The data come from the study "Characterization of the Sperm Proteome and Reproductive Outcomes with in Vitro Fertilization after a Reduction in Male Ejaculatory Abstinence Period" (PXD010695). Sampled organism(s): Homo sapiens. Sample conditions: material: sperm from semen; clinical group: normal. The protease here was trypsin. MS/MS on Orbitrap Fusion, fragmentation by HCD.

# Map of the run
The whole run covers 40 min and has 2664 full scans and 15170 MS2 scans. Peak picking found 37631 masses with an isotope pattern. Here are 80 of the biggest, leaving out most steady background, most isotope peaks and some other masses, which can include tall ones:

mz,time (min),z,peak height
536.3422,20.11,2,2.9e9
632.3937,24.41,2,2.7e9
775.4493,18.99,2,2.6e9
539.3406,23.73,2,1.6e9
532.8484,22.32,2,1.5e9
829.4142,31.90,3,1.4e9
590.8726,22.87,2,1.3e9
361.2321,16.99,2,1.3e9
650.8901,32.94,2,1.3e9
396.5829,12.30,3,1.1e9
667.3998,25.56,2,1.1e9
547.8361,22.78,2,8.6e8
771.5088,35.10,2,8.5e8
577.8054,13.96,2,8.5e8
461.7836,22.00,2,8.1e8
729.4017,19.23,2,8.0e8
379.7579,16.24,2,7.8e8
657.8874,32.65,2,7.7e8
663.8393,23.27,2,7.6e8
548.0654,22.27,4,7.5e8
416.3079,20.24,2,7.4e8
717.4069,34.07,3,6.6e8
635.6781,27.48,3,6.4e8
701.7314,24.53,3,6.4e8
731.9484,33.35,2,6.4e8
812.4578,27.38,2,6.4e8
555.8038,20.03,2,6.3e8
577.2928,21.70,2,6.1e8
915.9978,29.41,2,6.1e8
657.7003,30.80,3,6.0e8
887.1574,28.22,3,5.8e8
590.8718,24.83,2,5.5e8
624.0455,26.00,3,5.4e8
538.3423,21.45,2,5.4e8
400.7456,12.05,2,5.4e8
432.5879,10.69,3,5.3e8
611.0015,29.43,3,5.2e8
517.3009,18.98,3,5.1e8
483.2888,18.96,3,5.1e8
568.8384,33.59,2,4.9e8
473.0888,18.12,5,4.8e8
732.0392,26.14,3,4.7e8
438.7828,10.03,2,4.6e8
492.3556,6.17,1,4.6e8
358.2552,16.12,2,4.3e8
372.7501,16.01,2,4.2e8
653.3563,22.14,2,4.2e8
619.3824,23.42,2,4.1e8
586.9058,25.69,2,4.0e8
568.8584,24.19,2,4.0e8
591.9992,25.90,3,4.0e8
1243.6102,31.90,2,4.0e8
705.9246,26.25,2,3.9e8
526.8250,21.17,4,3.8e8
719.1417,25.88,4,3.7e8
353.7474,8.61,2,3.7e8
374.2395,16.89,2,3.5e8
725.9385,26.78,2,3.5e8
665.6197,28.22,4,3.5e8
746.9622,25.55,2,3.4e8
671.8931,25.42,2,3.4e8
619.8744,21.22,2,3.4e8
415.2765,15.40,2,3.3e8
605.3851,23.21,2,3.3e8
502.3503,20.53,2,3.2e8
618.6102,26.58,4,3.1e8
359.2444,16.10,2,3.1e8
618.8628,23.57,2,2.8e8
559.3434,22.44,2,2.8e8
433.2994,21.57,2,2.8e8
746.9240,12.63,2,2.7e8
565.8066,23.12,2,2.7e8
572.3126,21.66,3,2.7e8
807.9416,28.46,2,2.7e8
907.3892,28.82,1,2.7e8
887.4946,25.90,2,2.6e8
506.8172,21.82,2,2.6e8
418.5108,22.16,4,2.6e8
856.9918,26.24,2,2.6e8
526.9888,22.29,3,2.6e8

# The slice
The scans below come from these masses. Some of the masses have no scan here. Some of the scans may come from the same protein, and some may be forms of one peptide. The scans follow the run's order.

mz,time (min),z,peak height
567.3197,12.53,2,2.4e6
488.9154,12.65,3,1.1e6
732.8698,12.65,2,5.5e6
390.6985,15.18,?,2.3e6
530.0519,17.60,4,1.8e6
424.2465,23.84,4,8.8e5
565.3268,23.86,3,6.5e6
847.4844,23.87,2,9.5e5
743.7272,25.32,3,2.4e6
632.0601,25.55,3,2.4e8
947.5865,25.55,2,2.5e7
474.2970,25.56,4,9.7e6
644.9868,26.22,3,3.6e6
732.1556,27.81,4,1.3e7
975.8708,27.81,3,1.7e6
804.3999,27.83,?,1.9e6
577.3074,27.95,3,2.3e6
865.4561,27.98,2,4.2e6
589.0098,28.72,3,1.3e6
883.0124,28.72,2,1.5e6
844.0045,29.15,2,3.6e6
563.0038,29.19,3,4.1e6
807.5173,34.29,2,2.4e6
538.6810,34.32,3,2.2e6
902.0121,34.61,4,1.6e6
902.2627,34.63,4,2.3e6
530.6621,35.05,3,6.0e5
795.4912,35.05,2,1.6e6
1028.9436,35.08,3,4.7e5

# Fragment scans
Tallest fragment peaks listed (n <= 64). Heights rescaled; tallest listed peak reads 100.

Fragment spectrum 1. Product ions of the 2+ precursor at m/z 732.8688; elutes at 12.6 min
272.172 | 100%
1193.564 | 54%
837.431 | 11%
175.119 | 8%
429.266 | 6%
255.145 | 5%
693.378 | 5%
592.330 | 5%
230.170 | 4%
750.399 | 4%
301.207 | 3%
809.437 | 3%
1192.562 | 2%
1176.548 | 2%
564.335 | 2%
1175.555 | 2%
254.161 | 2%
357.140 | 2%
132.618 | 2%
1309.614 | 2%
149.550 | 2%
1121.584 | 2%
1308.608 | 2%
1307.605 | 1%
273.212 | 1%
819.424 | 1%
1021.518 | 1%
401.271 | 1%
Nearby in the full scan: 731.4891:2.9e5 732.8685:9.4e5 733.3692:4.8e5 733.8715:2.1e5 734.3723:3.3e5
Candidate: [TMT6plex]-AQYTGSPSGDPR [99%]
Protein: Stabilizer of axonemal microtubules 3 (SAXO3, A0A1B0GTJ6)
Annotation: {"175.12": "y1", "230.17": "whole tag", "254.16": "y2-H2O", "255.15": "y2-NH3", "272.17": "y2", "273.21": "a1", "301.21": "b1", "357.14": "PSGD internal", "401.27": "a2", "429.27": "b2", "564.34": "a3", "592.33": "b3", "693.38": "b4", "750.40": "b5", "809.44": "a6", "819.42": "b6-H2O", "837.43": "b6", "1021.52": "b8", "1175.56": "b10-H2O", "1176.55": "b10-NH3", "1193.56": "b10"}

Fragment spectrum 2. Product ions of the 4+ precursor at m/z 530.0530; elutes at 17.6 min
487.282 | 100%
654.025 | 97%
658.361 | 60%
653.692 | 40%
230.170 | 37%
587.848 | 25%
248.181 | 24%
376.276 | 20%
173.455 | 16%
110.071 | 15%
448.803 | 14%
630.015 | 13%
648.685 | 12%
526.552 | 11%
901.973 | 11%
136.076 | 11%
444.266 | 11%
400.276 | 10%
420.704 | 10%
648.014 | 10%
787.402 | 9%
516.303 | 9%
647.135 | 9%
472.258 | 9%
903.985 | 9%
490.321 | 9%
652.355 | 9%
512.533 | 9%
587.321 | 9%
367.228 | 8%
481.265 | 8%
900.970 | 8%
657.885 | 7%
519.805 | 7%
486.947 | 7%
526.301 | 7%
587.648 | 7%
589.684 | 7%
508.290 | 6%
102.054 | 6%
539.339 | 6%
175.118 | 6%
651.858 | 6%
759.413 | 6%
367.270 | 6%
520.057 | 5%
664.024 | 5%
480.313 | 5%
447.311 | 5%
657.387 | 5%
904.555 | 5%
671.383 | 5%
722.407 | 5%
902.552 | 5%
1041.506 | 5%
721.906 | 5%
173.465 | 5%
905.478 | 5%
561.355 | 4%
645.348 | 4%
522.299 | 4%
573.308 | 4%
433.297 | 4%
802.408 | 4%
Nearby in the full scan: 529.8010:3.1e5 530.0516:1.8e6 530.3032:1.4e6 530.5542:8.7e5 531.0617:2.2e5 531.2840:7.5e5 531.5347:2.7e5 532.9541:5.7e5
Candidate: [TMT6plex]-GIEEERDYYK[TMT6plex]K[TMT6plex] [90%]
Protein: Centrosomal protein of 135 kDa (CEP135, Q66GS9)
Annotation: {"102.05": "E immonium", "136.08": "Y immonium", "230.17": "whole tag", "367.27": "y2++", "376.28": "y1", "400.28": "b2", "444.27": "y6+++", "448.80": "y3++", "472.26": "b6++", "487.28": "y7+++", "573.31": "y9+++", "587.85": "y5++", "657.39": "y6-NH3++", "657.89": "y6-NH3++ isotope", "658.36": "b4", "721.91": "y7-NH3++", "722.41": "y7-NH3++ isotope", "759.41": "a5", "787.40": "b5", "1041.51": "b7-NH3"}

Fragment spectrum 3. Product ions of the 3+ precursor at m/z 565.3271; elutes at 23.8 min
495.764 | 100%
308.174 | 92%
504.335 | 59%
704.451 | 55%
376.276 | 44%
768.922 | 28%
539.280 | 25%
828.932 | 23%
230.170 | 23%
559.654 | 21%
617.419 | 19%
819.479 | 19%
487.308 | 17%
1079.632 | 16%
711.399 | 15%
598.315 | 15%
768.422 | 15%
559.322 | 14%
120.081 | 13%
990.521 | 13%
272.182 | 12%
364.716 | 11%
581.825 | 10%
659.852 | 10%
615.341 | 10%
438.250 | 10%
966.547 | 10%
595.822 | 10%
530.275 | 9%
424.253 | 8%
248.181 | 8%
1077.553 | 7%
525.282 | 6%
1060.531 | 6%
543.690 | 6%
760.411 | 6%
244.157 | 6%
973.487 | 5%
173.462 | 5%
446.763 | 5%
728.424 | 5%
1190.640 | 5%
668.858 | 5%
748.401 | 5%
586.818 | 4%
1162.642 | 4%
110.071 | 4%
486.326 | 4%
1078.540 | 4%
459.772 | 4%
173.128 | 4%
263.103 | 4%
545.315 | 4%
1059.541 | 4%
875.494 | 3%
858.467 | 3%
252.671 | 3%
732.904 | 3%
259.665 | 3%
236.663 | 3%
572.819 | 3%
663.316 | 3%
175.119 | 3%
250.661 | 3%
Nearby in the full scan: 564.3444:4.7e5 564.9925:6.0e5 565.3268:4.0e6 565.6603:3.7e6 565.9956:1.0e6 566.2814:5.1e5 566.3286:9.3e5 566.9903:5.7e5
Candidate: [TMT6plex]-RNDIFDSLQK[TMT6plex] [99%]
Protein: Exopolyphosphatase PRUNE1 (PRUNE1, Q86TP1)
Annotation: {"120.08": "F immonium", "230.17": "whole tag", "244.16": "y2-NH3++", "250.66": "b2++", "252.67": "y2++", "263.10": "FD internal", "308.17": "b3++", "364.72": "b4++", "376.28": "y1", "438.25": "b5++", "486.33": "y2-H2O", "487.31": "y2-NH3", "495.76": "b6++", "504.34": "y2", "530.28": "b7-H2O++", "539.28": "b7++", "559.32": "precursor-H2O+++", "559.65": "precursor-NH3+++", "586.82": "b8-H2O++", "595.82": "b8++", "598.32": "b3-NH3", "615.34": "b3", "617.42": "y3", "659.85": "b9++", "704.45": "y4", "711.40": "b4-NH3", "728.42": "b4", "819.48": "y5", "858.47": "b5-NH3", "875.49": "b5", "966.55": "y6", "973.49": "b6-NH3", "990.52": "b6", "1059.54": "b7-H2O", "1060.53": "b7-NH3", "1077.55": "b7", "1079.63": "y7", "1162.64": "a8", "1190.64": "b8"}

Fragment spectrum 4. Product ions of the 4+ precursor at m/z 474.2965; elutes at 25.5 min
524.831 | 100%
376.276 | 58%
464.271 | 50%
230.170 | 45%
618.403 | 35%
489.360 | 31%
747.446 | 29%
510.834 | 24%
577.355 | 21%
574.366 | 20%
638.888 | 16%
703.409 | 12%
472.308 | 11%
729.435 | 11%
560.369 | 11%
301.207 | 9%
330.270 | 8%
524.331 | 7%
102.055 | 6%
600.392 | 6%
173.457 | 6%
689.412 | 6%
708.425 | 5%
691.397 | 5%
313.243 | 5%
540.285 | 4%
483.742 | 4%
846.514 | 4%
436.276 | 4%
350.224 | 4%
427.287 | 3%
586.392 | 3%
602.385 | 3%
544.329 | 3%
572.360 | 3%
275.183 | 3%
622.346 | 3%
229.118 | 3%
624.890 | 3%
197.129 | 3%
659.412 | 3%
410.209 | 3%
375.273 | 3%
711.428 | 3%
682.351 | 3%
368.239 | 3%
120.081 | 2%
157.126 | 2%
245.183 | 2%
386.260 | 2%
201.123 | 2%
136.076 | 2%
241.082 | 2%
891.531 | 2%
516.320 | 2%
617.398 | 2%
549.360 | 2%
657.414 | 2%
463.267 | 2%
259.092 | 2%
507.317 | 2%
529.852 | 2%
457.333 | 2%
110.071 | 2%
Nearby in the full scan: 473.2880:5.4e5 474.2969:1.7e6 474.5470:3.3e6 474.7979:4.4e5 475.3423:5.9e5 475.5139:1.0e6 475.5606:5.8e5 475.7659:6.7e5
Candidate: [TMT6plex]-AYINK[TMT6plex]VEELK[TMT6plex] [99%]
Protein: Acyl-CoA-binding protein (DBI, P07108)
Annotation: {"102.06": "E immonium", "136.08": "Y immonium", "201.12": "VE-CO internal", "229.12": "VE internal", "230.17": "whole tag", "241.08": "EE-H2O internal", "245.18": "y2++", "259.09": "EE internal", "301.21": "b1", "376.28": "y1", "436.28": "a2", "457.33": "K[TMT6plex]V internal", "464.27": "b2", "472.31": "NK[TMT6plex] internal", "489.36": "y2", "516.32": "b5-NH3++", "524.83": "b5++", "549.36": "a3", "574.37": "b6++", "577.36": "b3", "600.39": "y3-H2O", "602.39": "y6++", "618.40": "y3", "638.89": "b7++", "659.41": "y7++", "691.40": "b4", "703.41": "b8++", "729.44": "y4-H2O", "747.45": "y4", "846.51": "y5"}

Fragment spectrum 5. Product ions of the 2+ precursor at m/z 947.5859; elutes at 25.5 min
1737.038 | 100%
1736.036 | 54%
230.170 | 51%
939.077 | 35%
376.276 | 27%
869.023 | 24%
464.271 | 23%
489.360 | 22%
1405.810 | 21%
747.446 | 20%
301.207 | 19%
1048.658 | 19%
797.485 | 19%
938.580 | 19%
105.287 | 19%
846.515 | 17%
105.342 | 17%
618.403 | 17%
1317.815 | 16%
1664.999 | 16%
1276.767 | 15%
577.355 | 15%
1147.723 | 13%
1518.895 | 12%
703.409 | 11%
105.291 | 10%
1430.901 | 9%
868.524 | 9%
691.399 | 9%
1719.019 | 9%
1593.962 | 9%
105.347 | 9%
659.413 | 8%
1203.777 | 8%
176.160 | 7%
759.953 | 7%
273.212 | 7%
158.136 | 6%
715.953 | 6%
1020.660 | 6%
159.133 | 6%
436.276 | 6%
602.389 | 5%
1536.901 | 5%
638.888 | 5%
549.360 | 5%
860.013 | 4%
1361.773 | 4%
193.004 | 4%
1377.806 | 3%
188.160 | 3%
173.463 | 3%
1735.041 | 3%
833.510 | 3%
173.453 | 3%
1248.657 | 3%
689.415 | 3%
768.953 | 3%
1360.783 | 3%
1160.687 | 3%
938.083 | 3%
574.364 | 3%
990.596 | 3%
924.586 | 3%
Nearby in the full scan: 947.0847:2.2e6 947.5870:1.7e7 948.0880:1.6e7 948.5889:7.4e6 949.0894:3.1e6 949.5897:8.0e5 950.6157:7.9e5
The same neutral mass as scan 4, in a different charge state and at about the same time. Shared peaks include scan 4's b8++, y1, y2, y3, y4, y5, y6++ and y7++.
Candidate: [TMT6plex]-AYINK[TMT6plex]VEELK[TMT6plex] [99%]
Protein: Acyl-CoA-binding protein (DBI, P07108)
Annotation: {"230.17": "whole tag", "273.21": "a1", "301.21": "b1", "376.28": "y1", "436.28": "a2", "464.27": "b2", "489.36": "y2", "549.36": "a3", "574.36": "b6++", "577.36": "b3", "602.39": "y6++", "618.40": "y3", "638.89": "b7++", "659.41": "y7++", "691.40": "b4", "703.41": "b8++", "715.95": "y8++", "747.45": "y4", "759.95": "b9++", "797.49": "y9++", "846.52": "y5", "938.58": "precursor-H2O++", "939.08": "precursor-NH3++", "1020.66": "a5", "1048.66": "b5", "1147.72": "b6", "1203.78": "y6", "1276.77": "b7", "1317.82": "y7", "1405.81": "b8", "1430.90": "y8", "1518.90": "b9", "1593.96": "y9"}

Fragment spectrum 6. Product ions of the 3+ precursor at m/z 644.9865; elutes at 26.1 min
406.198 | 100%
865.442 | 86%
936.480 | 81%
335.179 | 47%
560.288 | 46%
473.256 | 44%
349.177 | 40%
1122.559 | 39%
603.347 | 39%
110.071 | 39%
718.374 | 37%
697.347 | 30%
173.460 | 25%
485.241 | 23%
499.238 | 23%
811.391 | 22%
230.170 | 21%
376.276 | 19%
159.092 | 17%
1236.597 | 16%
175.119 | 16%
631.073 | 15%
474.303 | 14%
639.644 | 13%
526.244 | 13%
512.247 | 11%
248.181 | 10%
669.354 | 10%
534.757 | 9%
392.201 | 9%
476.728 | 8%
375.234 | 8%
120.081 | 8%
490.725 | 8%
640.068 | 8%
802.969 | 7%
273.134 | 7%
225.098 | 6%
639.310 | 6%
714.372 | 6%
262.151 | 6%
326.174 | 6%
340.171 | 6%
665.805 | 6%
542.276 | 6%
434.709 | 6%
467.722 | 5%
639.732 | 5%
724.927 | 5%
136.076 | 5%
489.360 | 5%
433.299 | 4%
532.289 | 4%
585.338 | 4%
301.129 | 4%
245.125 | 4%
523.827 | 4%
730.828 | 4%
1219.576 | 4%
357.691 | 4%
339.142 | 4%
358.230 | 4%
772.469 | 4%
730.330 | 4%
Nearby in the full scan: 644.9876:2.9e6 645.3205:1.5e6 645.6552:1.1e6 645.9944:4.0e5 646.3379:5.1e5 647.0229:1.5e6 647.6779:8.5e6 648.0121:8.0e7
Candidate: [TMT6plex]-QDSHNWAFDEVLSR [99%]
Protein: Stabilizer of axonemal microtubules 3 (SAXO3, A0A1B0GTJ6)
Annotation: {"110.07": "H immonium", "120.08": "F immonium", "159.09": "W immonium", "175.12": "y1", "225.10": "SH internal", "230.17": "whole tag", "245.13": "y2-NH3", "262.15": "y2", "273.13": "NW-CO internal", "301.13": "NW internal", "339.14": "SHN internal", "340.17": "b4-H2O++", "349.18": "b4++", "358.23": "b1", "375.23": "y3", "406.20": "b5++", "473.26": "b2", "474.30": "y4", "490.73": "b6-NH3++", "499.24": "b6++", "526.24": "b7-NH3++", "532.29": "a3", "534.76": "b7++", "542.28": "b3-H2O", "560.29": "b3", "585.34": "y5-H2O", "603.35": "y5", "639.31": "precursor-NH3+++", "639.64": "precursor-NH3+++ isotope", "665.81": "b9++", "669.35": "a4", "697.35": "b4", "718.37": "y6", "730.33": "b10++", "730.83": "b10++ isotope", "811.39": "b5", "865.44": "y7", "936.48": "y8", "1122.56": "y9", "1219.58": "y10-NH3", "1236.60": "y10"}

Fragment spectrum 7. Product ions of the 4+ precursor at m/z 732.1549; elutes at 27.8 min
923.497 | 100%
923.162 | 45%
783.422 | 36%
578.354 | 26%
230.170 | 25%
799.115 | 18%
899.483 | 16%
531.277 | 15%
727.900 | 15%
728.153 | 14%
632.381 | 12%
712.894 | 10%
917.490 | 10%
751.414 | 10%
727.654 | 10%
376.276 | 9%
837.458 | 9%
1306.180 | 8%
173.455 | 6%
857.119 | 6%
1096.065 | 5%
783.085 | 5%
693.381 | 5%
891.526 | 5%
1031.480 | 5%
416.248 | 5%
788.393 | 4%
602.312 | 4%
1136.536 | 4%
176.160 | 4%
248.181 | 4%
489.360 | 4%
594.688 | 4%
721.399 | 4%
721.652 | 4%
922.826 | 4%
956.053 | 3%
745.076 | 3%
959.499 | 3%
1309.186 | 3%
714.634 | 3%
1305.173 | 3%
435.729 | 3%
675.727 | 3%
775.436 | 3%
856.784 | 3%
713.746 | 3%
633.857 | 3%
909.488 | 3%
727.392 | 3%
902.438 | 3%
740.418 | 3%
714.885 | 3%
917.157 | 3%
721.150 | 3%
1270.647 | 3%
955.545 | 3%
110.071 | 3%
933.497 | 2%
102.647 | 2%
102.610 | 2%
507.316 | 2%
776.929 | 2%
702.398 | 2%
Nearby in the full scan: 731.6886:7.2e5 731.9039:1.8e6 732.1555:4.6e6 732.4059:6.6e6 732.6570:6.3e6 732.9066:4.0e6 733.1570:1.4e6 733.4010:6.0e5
Candidate: [TMT6plex]-WDAWNELK[TMT6plex]GTSK[TMT6plex]EDAMK[TMT6plex] [99%]
Protein: Acyl-CoA-binding protein (DBI, P07108)
Annotation: {"230.17": "whole tag", "376.28": "y1", "416.25": "b1", "507.32": "y2", "531.28": "b2", "578.35": "y3", "594.69": "y10+++", "602.31": "b3", "632.38": "y11+++", "633.86": "y7++", "693.38": "y4", "712.89": "y9++", "727.65": "precursor-H2O++++", "727.90": "precursor-NH3++++", "728.15": "precursor-NH3++++ isotope", "745.08": "b13+++", "751.41": "b8++", "775.44": "y14+++", "783.42": "b14+++", "788.39": "b4", "799.12": "y15+++", "837.46": "y16+++", "891.53": "y10++", "902.44": "b5", "1031.48": "b6"}

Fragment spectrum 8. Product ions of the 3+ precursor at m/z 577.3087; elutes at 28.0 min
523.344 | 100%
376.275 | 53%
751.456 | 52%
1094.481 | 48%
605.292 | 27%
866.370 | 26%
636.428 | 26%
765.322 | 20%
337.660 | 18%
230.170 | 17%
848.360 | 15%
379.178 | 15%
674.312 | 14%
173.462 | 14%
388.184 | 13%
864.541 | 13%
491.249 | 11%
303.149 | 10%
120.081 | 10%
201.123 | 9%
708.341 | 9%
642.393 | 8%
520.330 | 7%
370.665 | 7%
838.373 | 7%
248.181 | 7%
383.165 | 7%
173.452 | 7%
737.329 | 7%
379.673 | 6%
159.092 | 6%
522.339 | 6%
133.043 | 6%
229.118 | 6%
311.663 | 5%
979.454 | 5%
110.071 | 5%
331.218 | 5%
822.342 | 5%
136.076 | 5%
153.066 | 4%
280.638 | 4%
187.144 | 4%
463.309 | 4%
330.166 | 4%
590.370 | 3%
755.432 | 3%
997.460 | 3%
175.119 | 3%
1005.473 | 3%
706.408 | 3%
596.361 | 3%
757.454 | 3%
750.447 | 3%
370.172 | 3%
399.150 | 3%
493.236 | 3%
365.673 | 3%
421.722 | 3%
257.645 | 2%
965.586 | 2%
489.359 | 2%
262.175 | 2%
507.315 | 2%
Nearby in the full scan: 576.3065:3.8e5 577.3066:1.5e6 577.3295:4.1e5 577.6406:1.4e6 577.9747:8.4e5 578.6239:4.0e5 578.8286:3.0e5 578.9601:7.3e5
Candidate: [TMT6plex]-TC[Carbamidomethyl]NC[Carbamidomethyl]TLDIFK[TMT6plex] [99%]
Protein: Brefeldin A-inhibited guanine nucleotide-exchange protein 1 (ARFGEF1, Q9Y6D6)
Annotation: {"120.08": "F immonium", "133.04": "C(cam) immonium", "201.12": "LD-CO internal", "229.12": "LD internal", "230.17": "whole tag", "262.18": "y2++", "330.17": "TLD internal", "331.22": "b1", "376.28": "y1", "491.25": "b2", "523.34": "y2", "605.29": "b3", "636.43": "y3", "737.33": "a4", "751.46": "y4", "765.32": "b4", "838.37": "a5", "848.36": "b5-H2O", "864.54": "y5", "866.37": "b5", "965.59": "y6", "979.45": "b6", "1094.48": "b7"}

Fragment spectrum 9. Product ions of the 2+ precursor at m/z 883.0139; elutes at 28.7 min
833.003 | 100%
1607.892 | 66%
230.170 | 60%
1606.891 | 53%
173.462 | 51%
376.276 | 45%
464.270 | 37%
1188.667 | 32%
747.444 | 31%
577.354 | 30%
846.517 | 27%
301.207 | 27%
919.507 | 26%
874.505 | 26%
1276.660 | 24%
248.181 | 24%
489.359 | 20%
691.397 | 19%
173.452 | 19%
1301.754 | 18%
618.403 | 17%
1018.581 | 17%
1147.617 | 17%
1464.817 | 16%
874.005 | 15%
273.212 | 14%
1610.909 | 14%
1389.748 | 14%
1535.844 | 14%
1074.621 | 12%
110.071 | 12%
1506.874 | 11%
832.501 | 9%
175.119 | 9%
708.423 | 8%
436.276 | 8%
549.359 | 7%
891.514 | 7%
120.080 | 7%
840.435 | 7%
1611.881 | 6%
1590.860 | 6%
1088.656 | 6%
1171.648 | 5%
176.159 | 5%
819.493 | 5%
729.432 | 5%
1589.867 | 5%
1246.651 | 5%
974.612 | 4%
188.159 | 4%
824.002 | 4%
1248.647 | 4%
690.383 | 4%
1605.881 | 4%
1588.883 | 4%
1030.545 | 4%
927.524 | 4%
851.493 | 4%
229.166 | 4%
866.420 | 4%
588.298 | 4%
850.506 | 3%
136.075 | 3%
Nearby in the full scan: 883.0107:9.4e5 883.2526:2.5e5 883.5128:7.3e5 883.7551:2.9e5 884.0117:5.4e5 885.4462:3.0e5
Relative to scan 4, the neutral mass is about 129.14 Da lighter. Shared peaks include scan 4's b2, b3, b4, y1, y2, y3, y4 and y5.
Candidate: [TMT6plex]-AYINK[Succinyl]VEELK[TMT6plex] [90%]
Protein: Acyl-CoA-binding protein (DBI, P07108)
Annotation: {"136.08": "Y immonium", "230.17": "whole tag", "273.21": "a1", "301.21": "b1", "376.28": "y1", "436.28": "a2", "464.27": "b2", "489.36": "y2", "549.36": "a3", "577.35": "b3", "618.40": "y3", "691.40": "b4", "729.43": "y4-H2O", "747.44": "y4", "846.52": "y5", "874.01": "precursor-H2O++", "874.51": "precursor-NH3++", "891.51": "a5", "919.51": "b5", "1018.58": "b6", "1074.62": "y6", "1147.62": "b7", "1171.65": "y7-NH3", "1188.67": "y7", "1276.66": "b8", "1301.75": "y8", "1389.75": "b9", "1464.82": "y9"}

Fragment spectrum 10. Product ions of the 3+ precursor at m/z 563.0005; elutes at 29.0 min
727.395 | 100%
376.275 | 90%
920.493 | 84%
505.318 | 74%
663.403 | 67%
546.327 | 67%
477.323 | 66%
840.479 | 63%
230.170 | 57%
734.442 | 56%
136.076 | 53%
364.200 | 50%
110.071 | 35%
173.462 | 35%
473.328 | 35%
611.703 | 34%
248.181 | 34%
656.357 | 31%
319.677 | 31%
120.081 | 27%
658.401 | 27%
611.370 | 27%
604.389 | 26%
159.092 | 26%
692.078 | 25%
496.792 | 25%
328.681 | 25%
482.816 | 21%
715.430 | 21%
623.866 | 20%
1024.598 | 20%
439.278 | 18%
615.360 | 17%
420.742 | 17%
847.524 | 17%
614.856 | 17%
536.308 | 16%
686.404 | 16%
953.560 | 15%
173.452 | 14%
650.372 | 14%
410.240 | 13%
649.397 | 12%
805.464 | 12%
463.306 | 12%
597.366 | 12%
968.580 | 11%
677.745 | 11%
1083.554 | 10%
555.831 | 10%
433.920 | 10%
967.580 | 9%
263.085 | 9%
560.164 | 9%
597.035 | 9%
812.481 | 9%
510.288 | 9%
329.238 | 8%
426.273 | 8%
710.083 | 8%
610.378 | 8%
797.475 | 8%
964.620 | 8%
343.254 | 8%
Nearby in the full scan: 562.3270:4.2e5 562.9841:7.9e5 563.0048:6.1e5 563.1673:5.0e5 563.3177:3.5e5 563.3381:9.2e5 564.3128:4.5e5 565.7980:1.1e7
Candidate: [TMT6plex]-GGPSQALIAWTK[TMT6plex] [90%]
Protein: Stabilizer of axonemal microtubules 3 (SAXO3, A0A1B0GTJ6)
Annotation: {"159.09": "W immonium", "230.17": "whole tag", "376.28": "y1", "426.27": "QALI internal", "477.32": "y2", "510.29": "b4-H2O", "615.36": "y9-NH3++", "623.87": "y9++", "656.36": "b5", "663.40": "y3", "727.40": "b6", "734.44": "y4", "812.48": "a7", "840.48": "b7", "847.52": "y5", "953.56": "b8", "1024.60": "b9"}

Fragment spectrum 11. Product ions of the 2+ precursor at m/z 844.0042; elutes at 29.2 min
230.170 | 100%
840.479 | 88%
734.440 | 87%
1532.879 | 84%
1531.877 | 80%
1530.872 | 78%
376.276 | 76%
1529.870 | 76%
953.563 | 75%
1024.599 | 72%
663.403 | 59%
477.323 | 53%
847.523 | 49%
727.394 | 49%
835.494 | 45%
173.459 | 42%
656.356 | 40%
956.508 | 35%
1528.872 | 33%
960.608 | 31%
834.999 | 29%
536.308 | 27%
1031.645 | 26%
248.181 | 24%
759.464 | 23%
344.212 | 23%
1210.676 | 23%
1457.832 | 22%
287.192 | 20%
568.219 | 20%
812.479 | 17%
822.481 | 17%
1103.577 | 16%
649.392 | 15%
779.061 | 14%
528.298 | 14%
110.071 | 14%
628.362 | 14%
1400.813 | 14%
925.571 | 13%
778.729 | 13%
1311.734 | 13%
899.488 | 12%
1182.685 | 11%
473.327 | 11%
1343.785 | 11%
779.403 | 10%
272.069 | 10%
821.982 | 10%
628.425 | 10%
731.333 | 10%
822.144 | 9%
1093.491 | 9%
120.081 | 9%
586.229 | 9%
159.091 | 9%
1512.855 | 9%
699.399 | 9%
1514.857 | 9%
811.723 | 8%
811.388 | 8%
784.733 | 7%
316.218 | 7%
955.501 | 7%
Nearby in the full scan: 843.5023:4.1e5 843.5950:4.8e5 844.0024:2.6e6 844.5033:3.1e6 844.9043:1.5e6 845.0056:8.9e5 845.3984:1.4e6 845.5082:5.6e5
The same neutral mass as scan 10, in a different charge state and at about the same time. Recurring here: that scan's b7, b8, b9, y1, y2, y3, y4 and y5.
Candidate: [TMT6plex]-GGPSQALIAWTK[TMT6plex] [99%]
Protein: Stabilizer of axonemal microtubules 3 (SAXO3, A0A1B0GTJ6)
Annotation: {"159.09": "W immonium", "230.17": "whole tag", "287.19": "b1", "316.22": "a2", "344.21": "b2", "376.28": "y1", "477.32": "y2", "528.30": "b4", "628.36": "a5", "656.36": "b5", "663.40": "y3", "699.40": "a6", "727.39": "b6", "734.44": "y4", "812.48": "a7", "835.00": "precursor-H2O++", "835.49": "precursor-NH3++", "840.48": "b7", "847.52": "y5", "925.57": "a8", "953.56": "b8", "960.61": "y6", "1024.60": "b9", "1031.65": "y7", "1182.69": "a10", "1210.68": "b10", "1311.73": "b11", "1343.79": "y10", "1400.81": "y11"}

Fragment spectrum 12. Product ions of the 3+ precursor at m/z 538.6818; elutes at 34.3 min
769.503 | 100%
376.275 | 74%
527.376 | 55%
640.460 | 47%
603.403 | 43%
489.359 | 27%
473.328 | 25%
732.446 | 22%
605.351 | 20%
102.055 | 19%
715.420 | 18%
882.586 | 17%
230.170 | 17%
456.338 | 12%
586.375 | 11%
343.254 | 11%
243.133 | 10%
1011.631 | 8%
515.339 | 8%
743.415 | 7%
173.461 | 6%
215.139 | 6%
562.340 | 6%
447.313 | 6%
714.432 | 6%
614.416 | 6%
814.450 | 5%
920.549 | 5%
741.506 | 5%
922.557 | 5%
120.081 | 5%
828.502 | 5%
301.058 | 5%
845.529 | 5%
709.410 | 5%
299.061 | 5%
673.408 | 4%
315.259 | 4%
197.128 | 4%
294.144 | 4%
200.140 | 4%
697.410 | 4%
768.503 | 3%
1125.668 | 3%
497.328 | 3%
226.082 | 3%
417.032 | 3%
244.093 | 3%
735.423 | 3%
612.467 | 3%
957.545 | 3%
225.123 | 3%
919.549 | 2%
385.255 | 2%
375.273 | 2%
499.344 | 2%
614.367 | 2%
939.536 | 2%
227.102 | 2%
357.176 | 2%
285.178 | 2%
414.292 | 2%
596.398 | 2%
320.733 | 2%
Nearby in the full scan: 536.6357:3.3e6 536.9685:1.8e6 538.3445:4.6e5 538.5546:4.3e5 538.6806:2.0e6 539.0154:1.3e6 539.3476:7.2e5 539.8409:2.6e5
Candidate: [TMT6plex]-ILAIELENLK[TMT6plex] [99%]
Protein: Shootin-1 (SHTN1, A0MZ66)
Annotation: {"102.06": "E immonium", "215.14": "IE-CO internal", "225.12": "IE-H2O internal", "226.08": "EN-H2O internal", "230.17": "whole tag", "243.13": "IE internal", "244.09": "EN internal", "315.26": "a1", "343.25": "b1", "357.18": "LEN internal", "376.28": "y1", "456.34": "b2", "489.36": "y2", "527.38": "b3", "586.38": "y3-NH3", "603.40": "y3", "612.47": "a4", "640.46": "b4", "714.43": "y4-H2O", "715.42": "y4-NH3", "732.45": "y4", "741.51": "a5", "769.50": "b5", "828.50": "y5-NH3", "845.53": "y5", "882.59": "b6", "957.55": "y6-NH3", "1011.63": "b7", "1125.67": "b8"}

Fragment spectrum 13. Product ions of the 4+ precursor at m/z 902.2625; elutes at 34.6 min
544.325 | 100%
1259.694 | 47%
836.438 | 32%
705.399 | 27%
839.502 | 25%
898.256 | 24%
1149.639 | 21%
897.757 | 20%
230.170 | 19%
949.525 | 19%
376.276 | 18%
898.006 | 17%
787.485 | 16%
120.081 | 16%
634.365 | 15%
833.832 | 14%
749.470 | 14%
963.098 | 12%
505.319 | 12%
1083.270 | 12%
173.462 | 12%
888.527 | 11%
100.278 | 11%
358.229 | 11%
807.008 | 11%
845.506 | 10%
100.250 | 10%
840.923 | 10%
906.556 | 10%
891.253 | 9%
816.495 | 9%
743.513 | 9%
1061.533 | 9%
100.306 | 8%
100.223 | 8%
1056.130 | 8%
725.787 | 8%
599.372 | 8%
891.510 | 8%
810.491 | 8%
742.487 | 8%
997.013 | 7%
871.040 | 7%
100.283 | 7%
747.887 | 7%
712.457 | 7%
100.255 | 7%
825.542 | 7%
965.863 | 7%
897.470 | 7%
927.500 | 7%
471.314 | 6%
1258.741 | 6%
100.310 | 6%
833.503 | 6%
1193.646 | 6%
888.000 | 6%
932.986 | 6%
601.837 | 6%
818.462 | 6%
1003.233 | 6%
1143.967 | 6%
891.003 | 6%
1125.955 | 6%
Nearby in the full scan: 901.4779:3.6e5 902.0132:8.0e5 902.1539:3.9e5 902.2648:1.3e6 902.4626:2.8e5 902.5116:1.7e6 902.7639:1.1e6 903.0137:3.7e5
Candidate: [TMT6plex]-QLQLITSLK[TMT6plex]EQAIGEYEDLRAENQK[TMT6plex] picked at isotope +1 [99%]
Protein: Shootin-1 (SHTN1, A0MZ66)
Annotation: {"230.17": "whole tag", "358.23": "b1", "376.28": "y1", "471.31": "b2", "544.33": "y7++", "599.37": "b3", "601.84": "y8++", "712.46": "b4", "742.49": "b9++", "747.89": "y10++", "807.01": "b10++", "818.46": "y5", "825.54": "b5", "840.92": "y12++", "871.04": "b11++", "897.47": "y13++", "897.76": "precursor-NH3++++", "898.01": "precursor-NH3++++ isotope", "898.26": "precursor-NH3++++ 2nd isotope", "906.56": "b12++", "927.50": "y20+++", "932.99": "y14++", "963.10": "b13++", "997.01": "y15++", "1056.13": "b15++", "1061.53": "y16++", "1083.27": "y24+++", "1259.69": "b18++"}

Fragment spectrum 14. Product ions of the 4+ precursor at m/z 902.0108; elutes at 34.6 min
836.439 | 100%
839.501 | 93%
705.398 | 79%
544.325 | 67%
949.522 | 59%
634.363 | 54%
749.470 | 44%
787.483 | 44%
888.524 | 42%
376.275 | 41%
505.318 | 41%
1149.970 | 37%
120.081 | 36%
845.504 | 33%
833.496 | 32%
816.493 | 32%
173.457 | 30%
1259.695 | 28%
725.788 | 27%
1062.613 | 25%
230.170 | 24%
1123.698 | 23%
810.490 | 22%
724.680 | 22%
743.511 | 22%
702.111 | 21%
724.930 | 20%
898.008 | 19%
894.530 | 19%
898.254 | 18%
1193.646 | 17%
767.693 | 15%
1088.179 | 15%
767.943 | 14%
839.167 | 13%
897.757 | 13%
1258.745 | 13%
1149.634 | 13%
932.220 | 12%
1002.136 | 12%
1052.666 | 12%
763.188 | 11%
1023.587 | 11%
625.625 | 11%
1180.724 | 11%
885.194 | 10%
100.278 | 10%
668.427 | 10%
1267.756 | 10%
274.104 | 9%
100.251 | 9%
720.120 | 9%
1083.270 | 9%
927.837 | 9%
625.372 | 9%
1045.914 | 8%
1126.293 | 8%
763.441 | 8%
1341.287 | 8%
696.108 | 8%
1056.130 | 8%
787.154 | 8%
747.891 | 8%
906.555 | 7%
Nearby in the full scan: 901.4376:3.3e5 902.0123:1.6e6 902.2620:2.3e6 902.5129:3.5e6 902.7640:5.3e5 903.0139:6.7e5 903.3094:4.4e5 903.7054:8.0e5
Candidate: [TMT6plex]-QLQLITSLK[TMT6plex]EQAIGEYEDLRAENQK[TMT6plex] [60%]
Protein: Shootin-1 (SHTN1, A0MZ66), if the peptide is right
Annotation: {"230.17": "whole tag", "376.28": "y1", "544.33": "y7++", "747.89": "y10++", "897.76": "precursor-NH3++++", "898.01": "precursor-NH3++++ isotope", "898.25": "precursor-NH3++++ 2nd isotope", "906.56": "b12++", "1056.13": "b15++", "1083.27": "y24+++", "1259.70": "b18++"}

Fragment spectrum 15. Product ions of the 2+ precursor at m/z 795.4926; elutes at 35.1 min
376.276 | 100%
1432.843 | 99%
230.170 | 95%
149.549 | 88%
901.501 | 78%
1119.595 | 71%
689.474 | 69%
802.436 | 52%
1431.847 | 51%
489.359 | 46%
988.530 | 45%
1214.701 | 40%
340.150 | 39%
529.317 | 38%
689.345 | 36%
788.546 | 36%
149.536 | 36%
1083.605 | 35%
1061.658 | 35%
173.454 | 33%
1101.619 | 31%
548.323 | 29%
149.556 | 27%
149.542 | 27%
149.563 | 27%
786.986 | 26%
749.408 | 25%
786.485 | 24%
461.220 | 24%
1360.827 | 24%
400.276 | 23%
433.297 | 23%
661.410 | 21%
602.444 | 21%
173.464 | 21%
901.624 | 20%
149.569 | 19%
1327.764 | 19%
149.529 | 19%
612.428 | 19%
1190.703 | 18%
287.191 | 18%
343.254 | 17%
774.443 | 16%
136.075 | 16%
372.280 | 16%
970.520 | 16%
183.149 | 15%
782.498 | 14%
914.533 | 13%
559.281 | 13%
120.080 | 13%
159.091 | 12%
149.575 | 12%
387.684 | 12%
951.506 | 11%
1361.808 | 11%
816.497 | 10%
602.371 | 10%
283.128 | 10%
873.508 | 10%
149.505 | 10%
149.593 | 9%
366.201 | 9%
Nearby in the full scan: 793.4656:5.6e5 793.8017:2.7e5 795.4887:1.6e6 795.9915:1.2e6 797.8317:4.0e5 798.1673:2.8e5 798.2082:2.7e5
Candidate: [TMT6plex]-GLEC[Carbamidomethyl]LVSILK[TMT6plex] [99%]
Protein: Brefeldin A-inhibited guanine nucleotide-exchange protein 1 (ARFGEF1, Q9Y6D6) (or a close relative)
Annotation: {"230.17": "whole tag", "287.19": "b1", "372.28": "a2", "376.28": "y1", "400.28": "b2", "489.36": "y2", "529.32": "b3", "602.44": "y3", "689.35": "b4", "689.47": "y4", "786.49": "precursor-H2O++", "786.99": "precursor-H2O++ isotope", "788.55": "y5", "802.44": "b5", "873.51": "a6", "901.50": "b6", "901.62": "y6", "970.52": "b7-H2O", "988.53": "b7", "1061.66": "y7", "1083.61": "b8-H2O", "1101.62": "b8", "1190.70": "y8", "1214.70": "b9"}

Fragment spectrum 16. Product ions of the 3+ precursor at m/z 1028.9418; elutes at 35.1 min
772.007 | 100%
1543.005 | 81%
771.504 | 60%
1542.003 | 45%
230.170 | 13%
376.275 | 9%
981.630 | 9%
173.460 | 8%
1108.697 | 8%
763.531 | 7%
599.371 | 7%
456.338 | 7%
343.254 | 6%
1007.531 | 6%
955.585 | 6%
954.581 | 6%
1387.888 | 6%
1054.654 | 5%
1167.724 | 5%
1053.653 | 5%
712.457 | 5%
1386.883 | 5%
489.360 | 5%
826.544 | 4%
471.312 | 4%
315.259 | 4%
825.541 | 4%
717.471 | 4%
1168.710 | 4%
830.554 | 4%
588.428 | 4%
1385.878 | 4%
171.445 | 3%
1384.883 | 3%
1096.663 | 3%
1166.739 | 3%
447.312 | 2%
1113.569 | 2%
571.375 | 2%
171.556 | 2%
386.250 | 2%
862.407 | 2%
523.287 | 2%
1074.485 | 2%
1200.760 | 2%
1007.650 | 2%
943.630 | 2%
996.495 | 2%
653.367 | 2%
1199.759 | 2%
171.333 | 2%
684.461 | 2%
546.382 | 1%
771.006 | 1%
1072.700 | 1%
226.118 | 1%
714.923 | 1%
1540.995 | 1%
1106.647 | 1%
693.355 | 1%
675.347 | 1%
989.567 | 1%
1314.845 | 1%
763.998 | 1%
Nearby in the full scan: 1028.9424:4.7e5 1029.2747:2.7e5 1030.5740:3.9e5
Candidate: [TMT6plex]-IIPPIPFTPPTVQSTVADPLPQVAK[TMT6plex] [90%]
Protein: Stabilizer of axonemal microtubules 3 (SAXO3, A0A1B0GTJ6)
Annotation: {"230.17": "whole tag", "315.26": "a1", "343.25": "b1", "376.28": "y1", "386.25": "y5++", "447.31": "y2", "456.34": "b2", "523.29": "PPTVQ internal", "546.38": "y3", "653.37": "PPIPFT internal", "763.53": "b5", "981.63": "y7", "1007.65": "b7", "1096.66": "y8", "1108.70": "b8"}

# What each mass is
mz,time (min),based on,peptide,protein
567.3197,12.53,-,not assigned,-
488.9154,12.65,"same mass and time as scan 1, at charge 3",[TMT6plex]-AQYTGSPSGDPR,SAXO3
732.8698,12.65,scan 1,[TMT6plex]-AQYTGSPSGDPR,SAXO3
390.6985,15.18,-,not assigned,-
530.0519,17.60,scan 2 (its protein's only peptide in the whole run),[TMT6plex]-GIEEERDYYK[TMT6plex]K[TMT6plex],CEP135 (rests on one peptide)
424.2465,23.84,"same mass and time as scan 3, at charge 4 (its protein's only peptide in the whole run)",[TMT6plex]-RNDIFDSLQK[TMT6plex],PRUNE1 (rests on one peptide)
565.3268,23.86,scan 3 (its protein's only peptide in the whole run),[TMT6plex]-RNDIFDSLQK[TMT6plex],PRUNE1 (rests on one peptide)
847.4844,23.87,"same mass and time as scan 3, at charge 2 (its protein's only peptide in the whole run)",[TMT6plex]-RNDIFDSLQK[TMT6plex],PRUNE1 (rests on one peptide)
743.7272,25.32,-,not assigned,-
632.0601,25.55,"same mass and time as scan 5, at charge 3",[TMT6plex]-AYINK[TMT6plex]VEELK[TMT6plex],DBI
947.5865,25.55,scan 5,[TMT6plex]-AYINK[TMT6plex]VEELK[TMT6plex],DBI
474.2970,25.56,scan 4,[TMT6plex]-AYINK[TMT6plex]VEELK[TMT6plex],DBI
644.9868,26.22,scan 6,[TMT6plex]-QDSHNWAFDEVLSR,SAXO3
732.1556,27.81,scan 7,[TMT6plex]-WDAWNELK[TMT6plex]GTSK[TMT6plex]EDAMK[TMT6plex],DBI
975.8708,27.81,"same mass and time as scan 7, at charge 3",[TMT6plex]-WDAWNELK[TMT6plex]GTSK[TMT6plex]EDAMK[TMT6plex],DBI
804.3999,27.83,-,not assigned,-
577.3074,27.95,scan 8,[TMT6plex]-TC[Carbamidomethyl]NC[Carbamidomethyl]TLDIFK[TMT6plex],ARFGEF1
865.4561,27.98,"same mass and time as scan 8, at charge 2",[TMT6plex]-TC[Carbamidomethyl]NC[Carbamidomethyl]TLDIFK[TMT6plex],ARFGEF1
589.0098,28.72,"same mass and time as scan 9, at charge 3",[TMT6plex]-AYINK[Succinyl]VEELK[TMT6plex],DBI
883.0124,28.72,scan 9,[TMT6plex]-AYINK[Succinyl]VEELK[TMT6plex],DBI
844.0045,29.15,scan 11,[TMT6plex]-GGPSQALIAWTK[TMT6plex],SAXO3
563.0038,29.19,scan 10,[TMT6plex]-GGPSQALIAWTK[TMT6plex],SAXO3
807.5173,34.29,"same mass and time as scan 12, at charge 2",[TMT6plex]-ILAIELENLK[TMT6plex],SHTN1
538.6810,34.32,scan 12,[TMT6plex]-ILAIELENLK[TMT6plex],SHTN1
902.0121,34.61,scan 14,[TMT6plex]-QLQLITSLK[TMT6plex]EQAIGEYEDLRAENQK[TMT6plex] (uncertain),"SHTN1, if the peptide is right"
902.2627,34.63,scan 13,[TMT6plex]-QLQLITSLK[TMT6plex]EQAIGEYEDLRAENQK[TMT6plex] picked at isotope +1,SHTN1
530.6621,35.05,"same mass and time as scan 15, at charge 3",[TMT6plex]-GLEC[Carbamidomethyl]LVSILK[TMT6plex],ARFGEF1 (or a close relative)
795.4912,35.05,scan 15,[TMT6plex]-GLEC[Carbamidomethyl]LVSILK[TMT6plex],ARFGEF1 (or a close relative)
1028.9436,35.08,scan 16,[TMT6plex]-IIPPIPFTPPTVQSTVADPLPQVAK[TMT6plex],SAXO3

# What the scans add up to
- Scans 1, 6, 10, 11 and 16: 4 peptides of Stabilizer of axonemal microtubules 3 (SAXO3, A0A1B0GTJ6). These scans cover residues 35-73, 135-146 and 164-175 of its 334 residues.
- Scans 4, 5, 7 and 9: 2 peptides of Acyl-CoA-binding protein (DBI, P07108). These scans cover residues 56-82 of its 87 residues.
- Scans 8 and 15: 2 peptides of Brefeldin A-inhibited guanine nucleotide-exchange protein 1 (ARFGEF1, Q9Y6D6). These scans cover residues 612-621 and 1523-1532 of its 1849 residues. 1 of the peptides could also come from a close relative.
- Scans 12 and 13: 2 peptides of Shootin-1 (SHTN1, A0MZ66). These scans cover residues 9-33 and 160-169 of its 631 residues. Scan 14 may belong here too.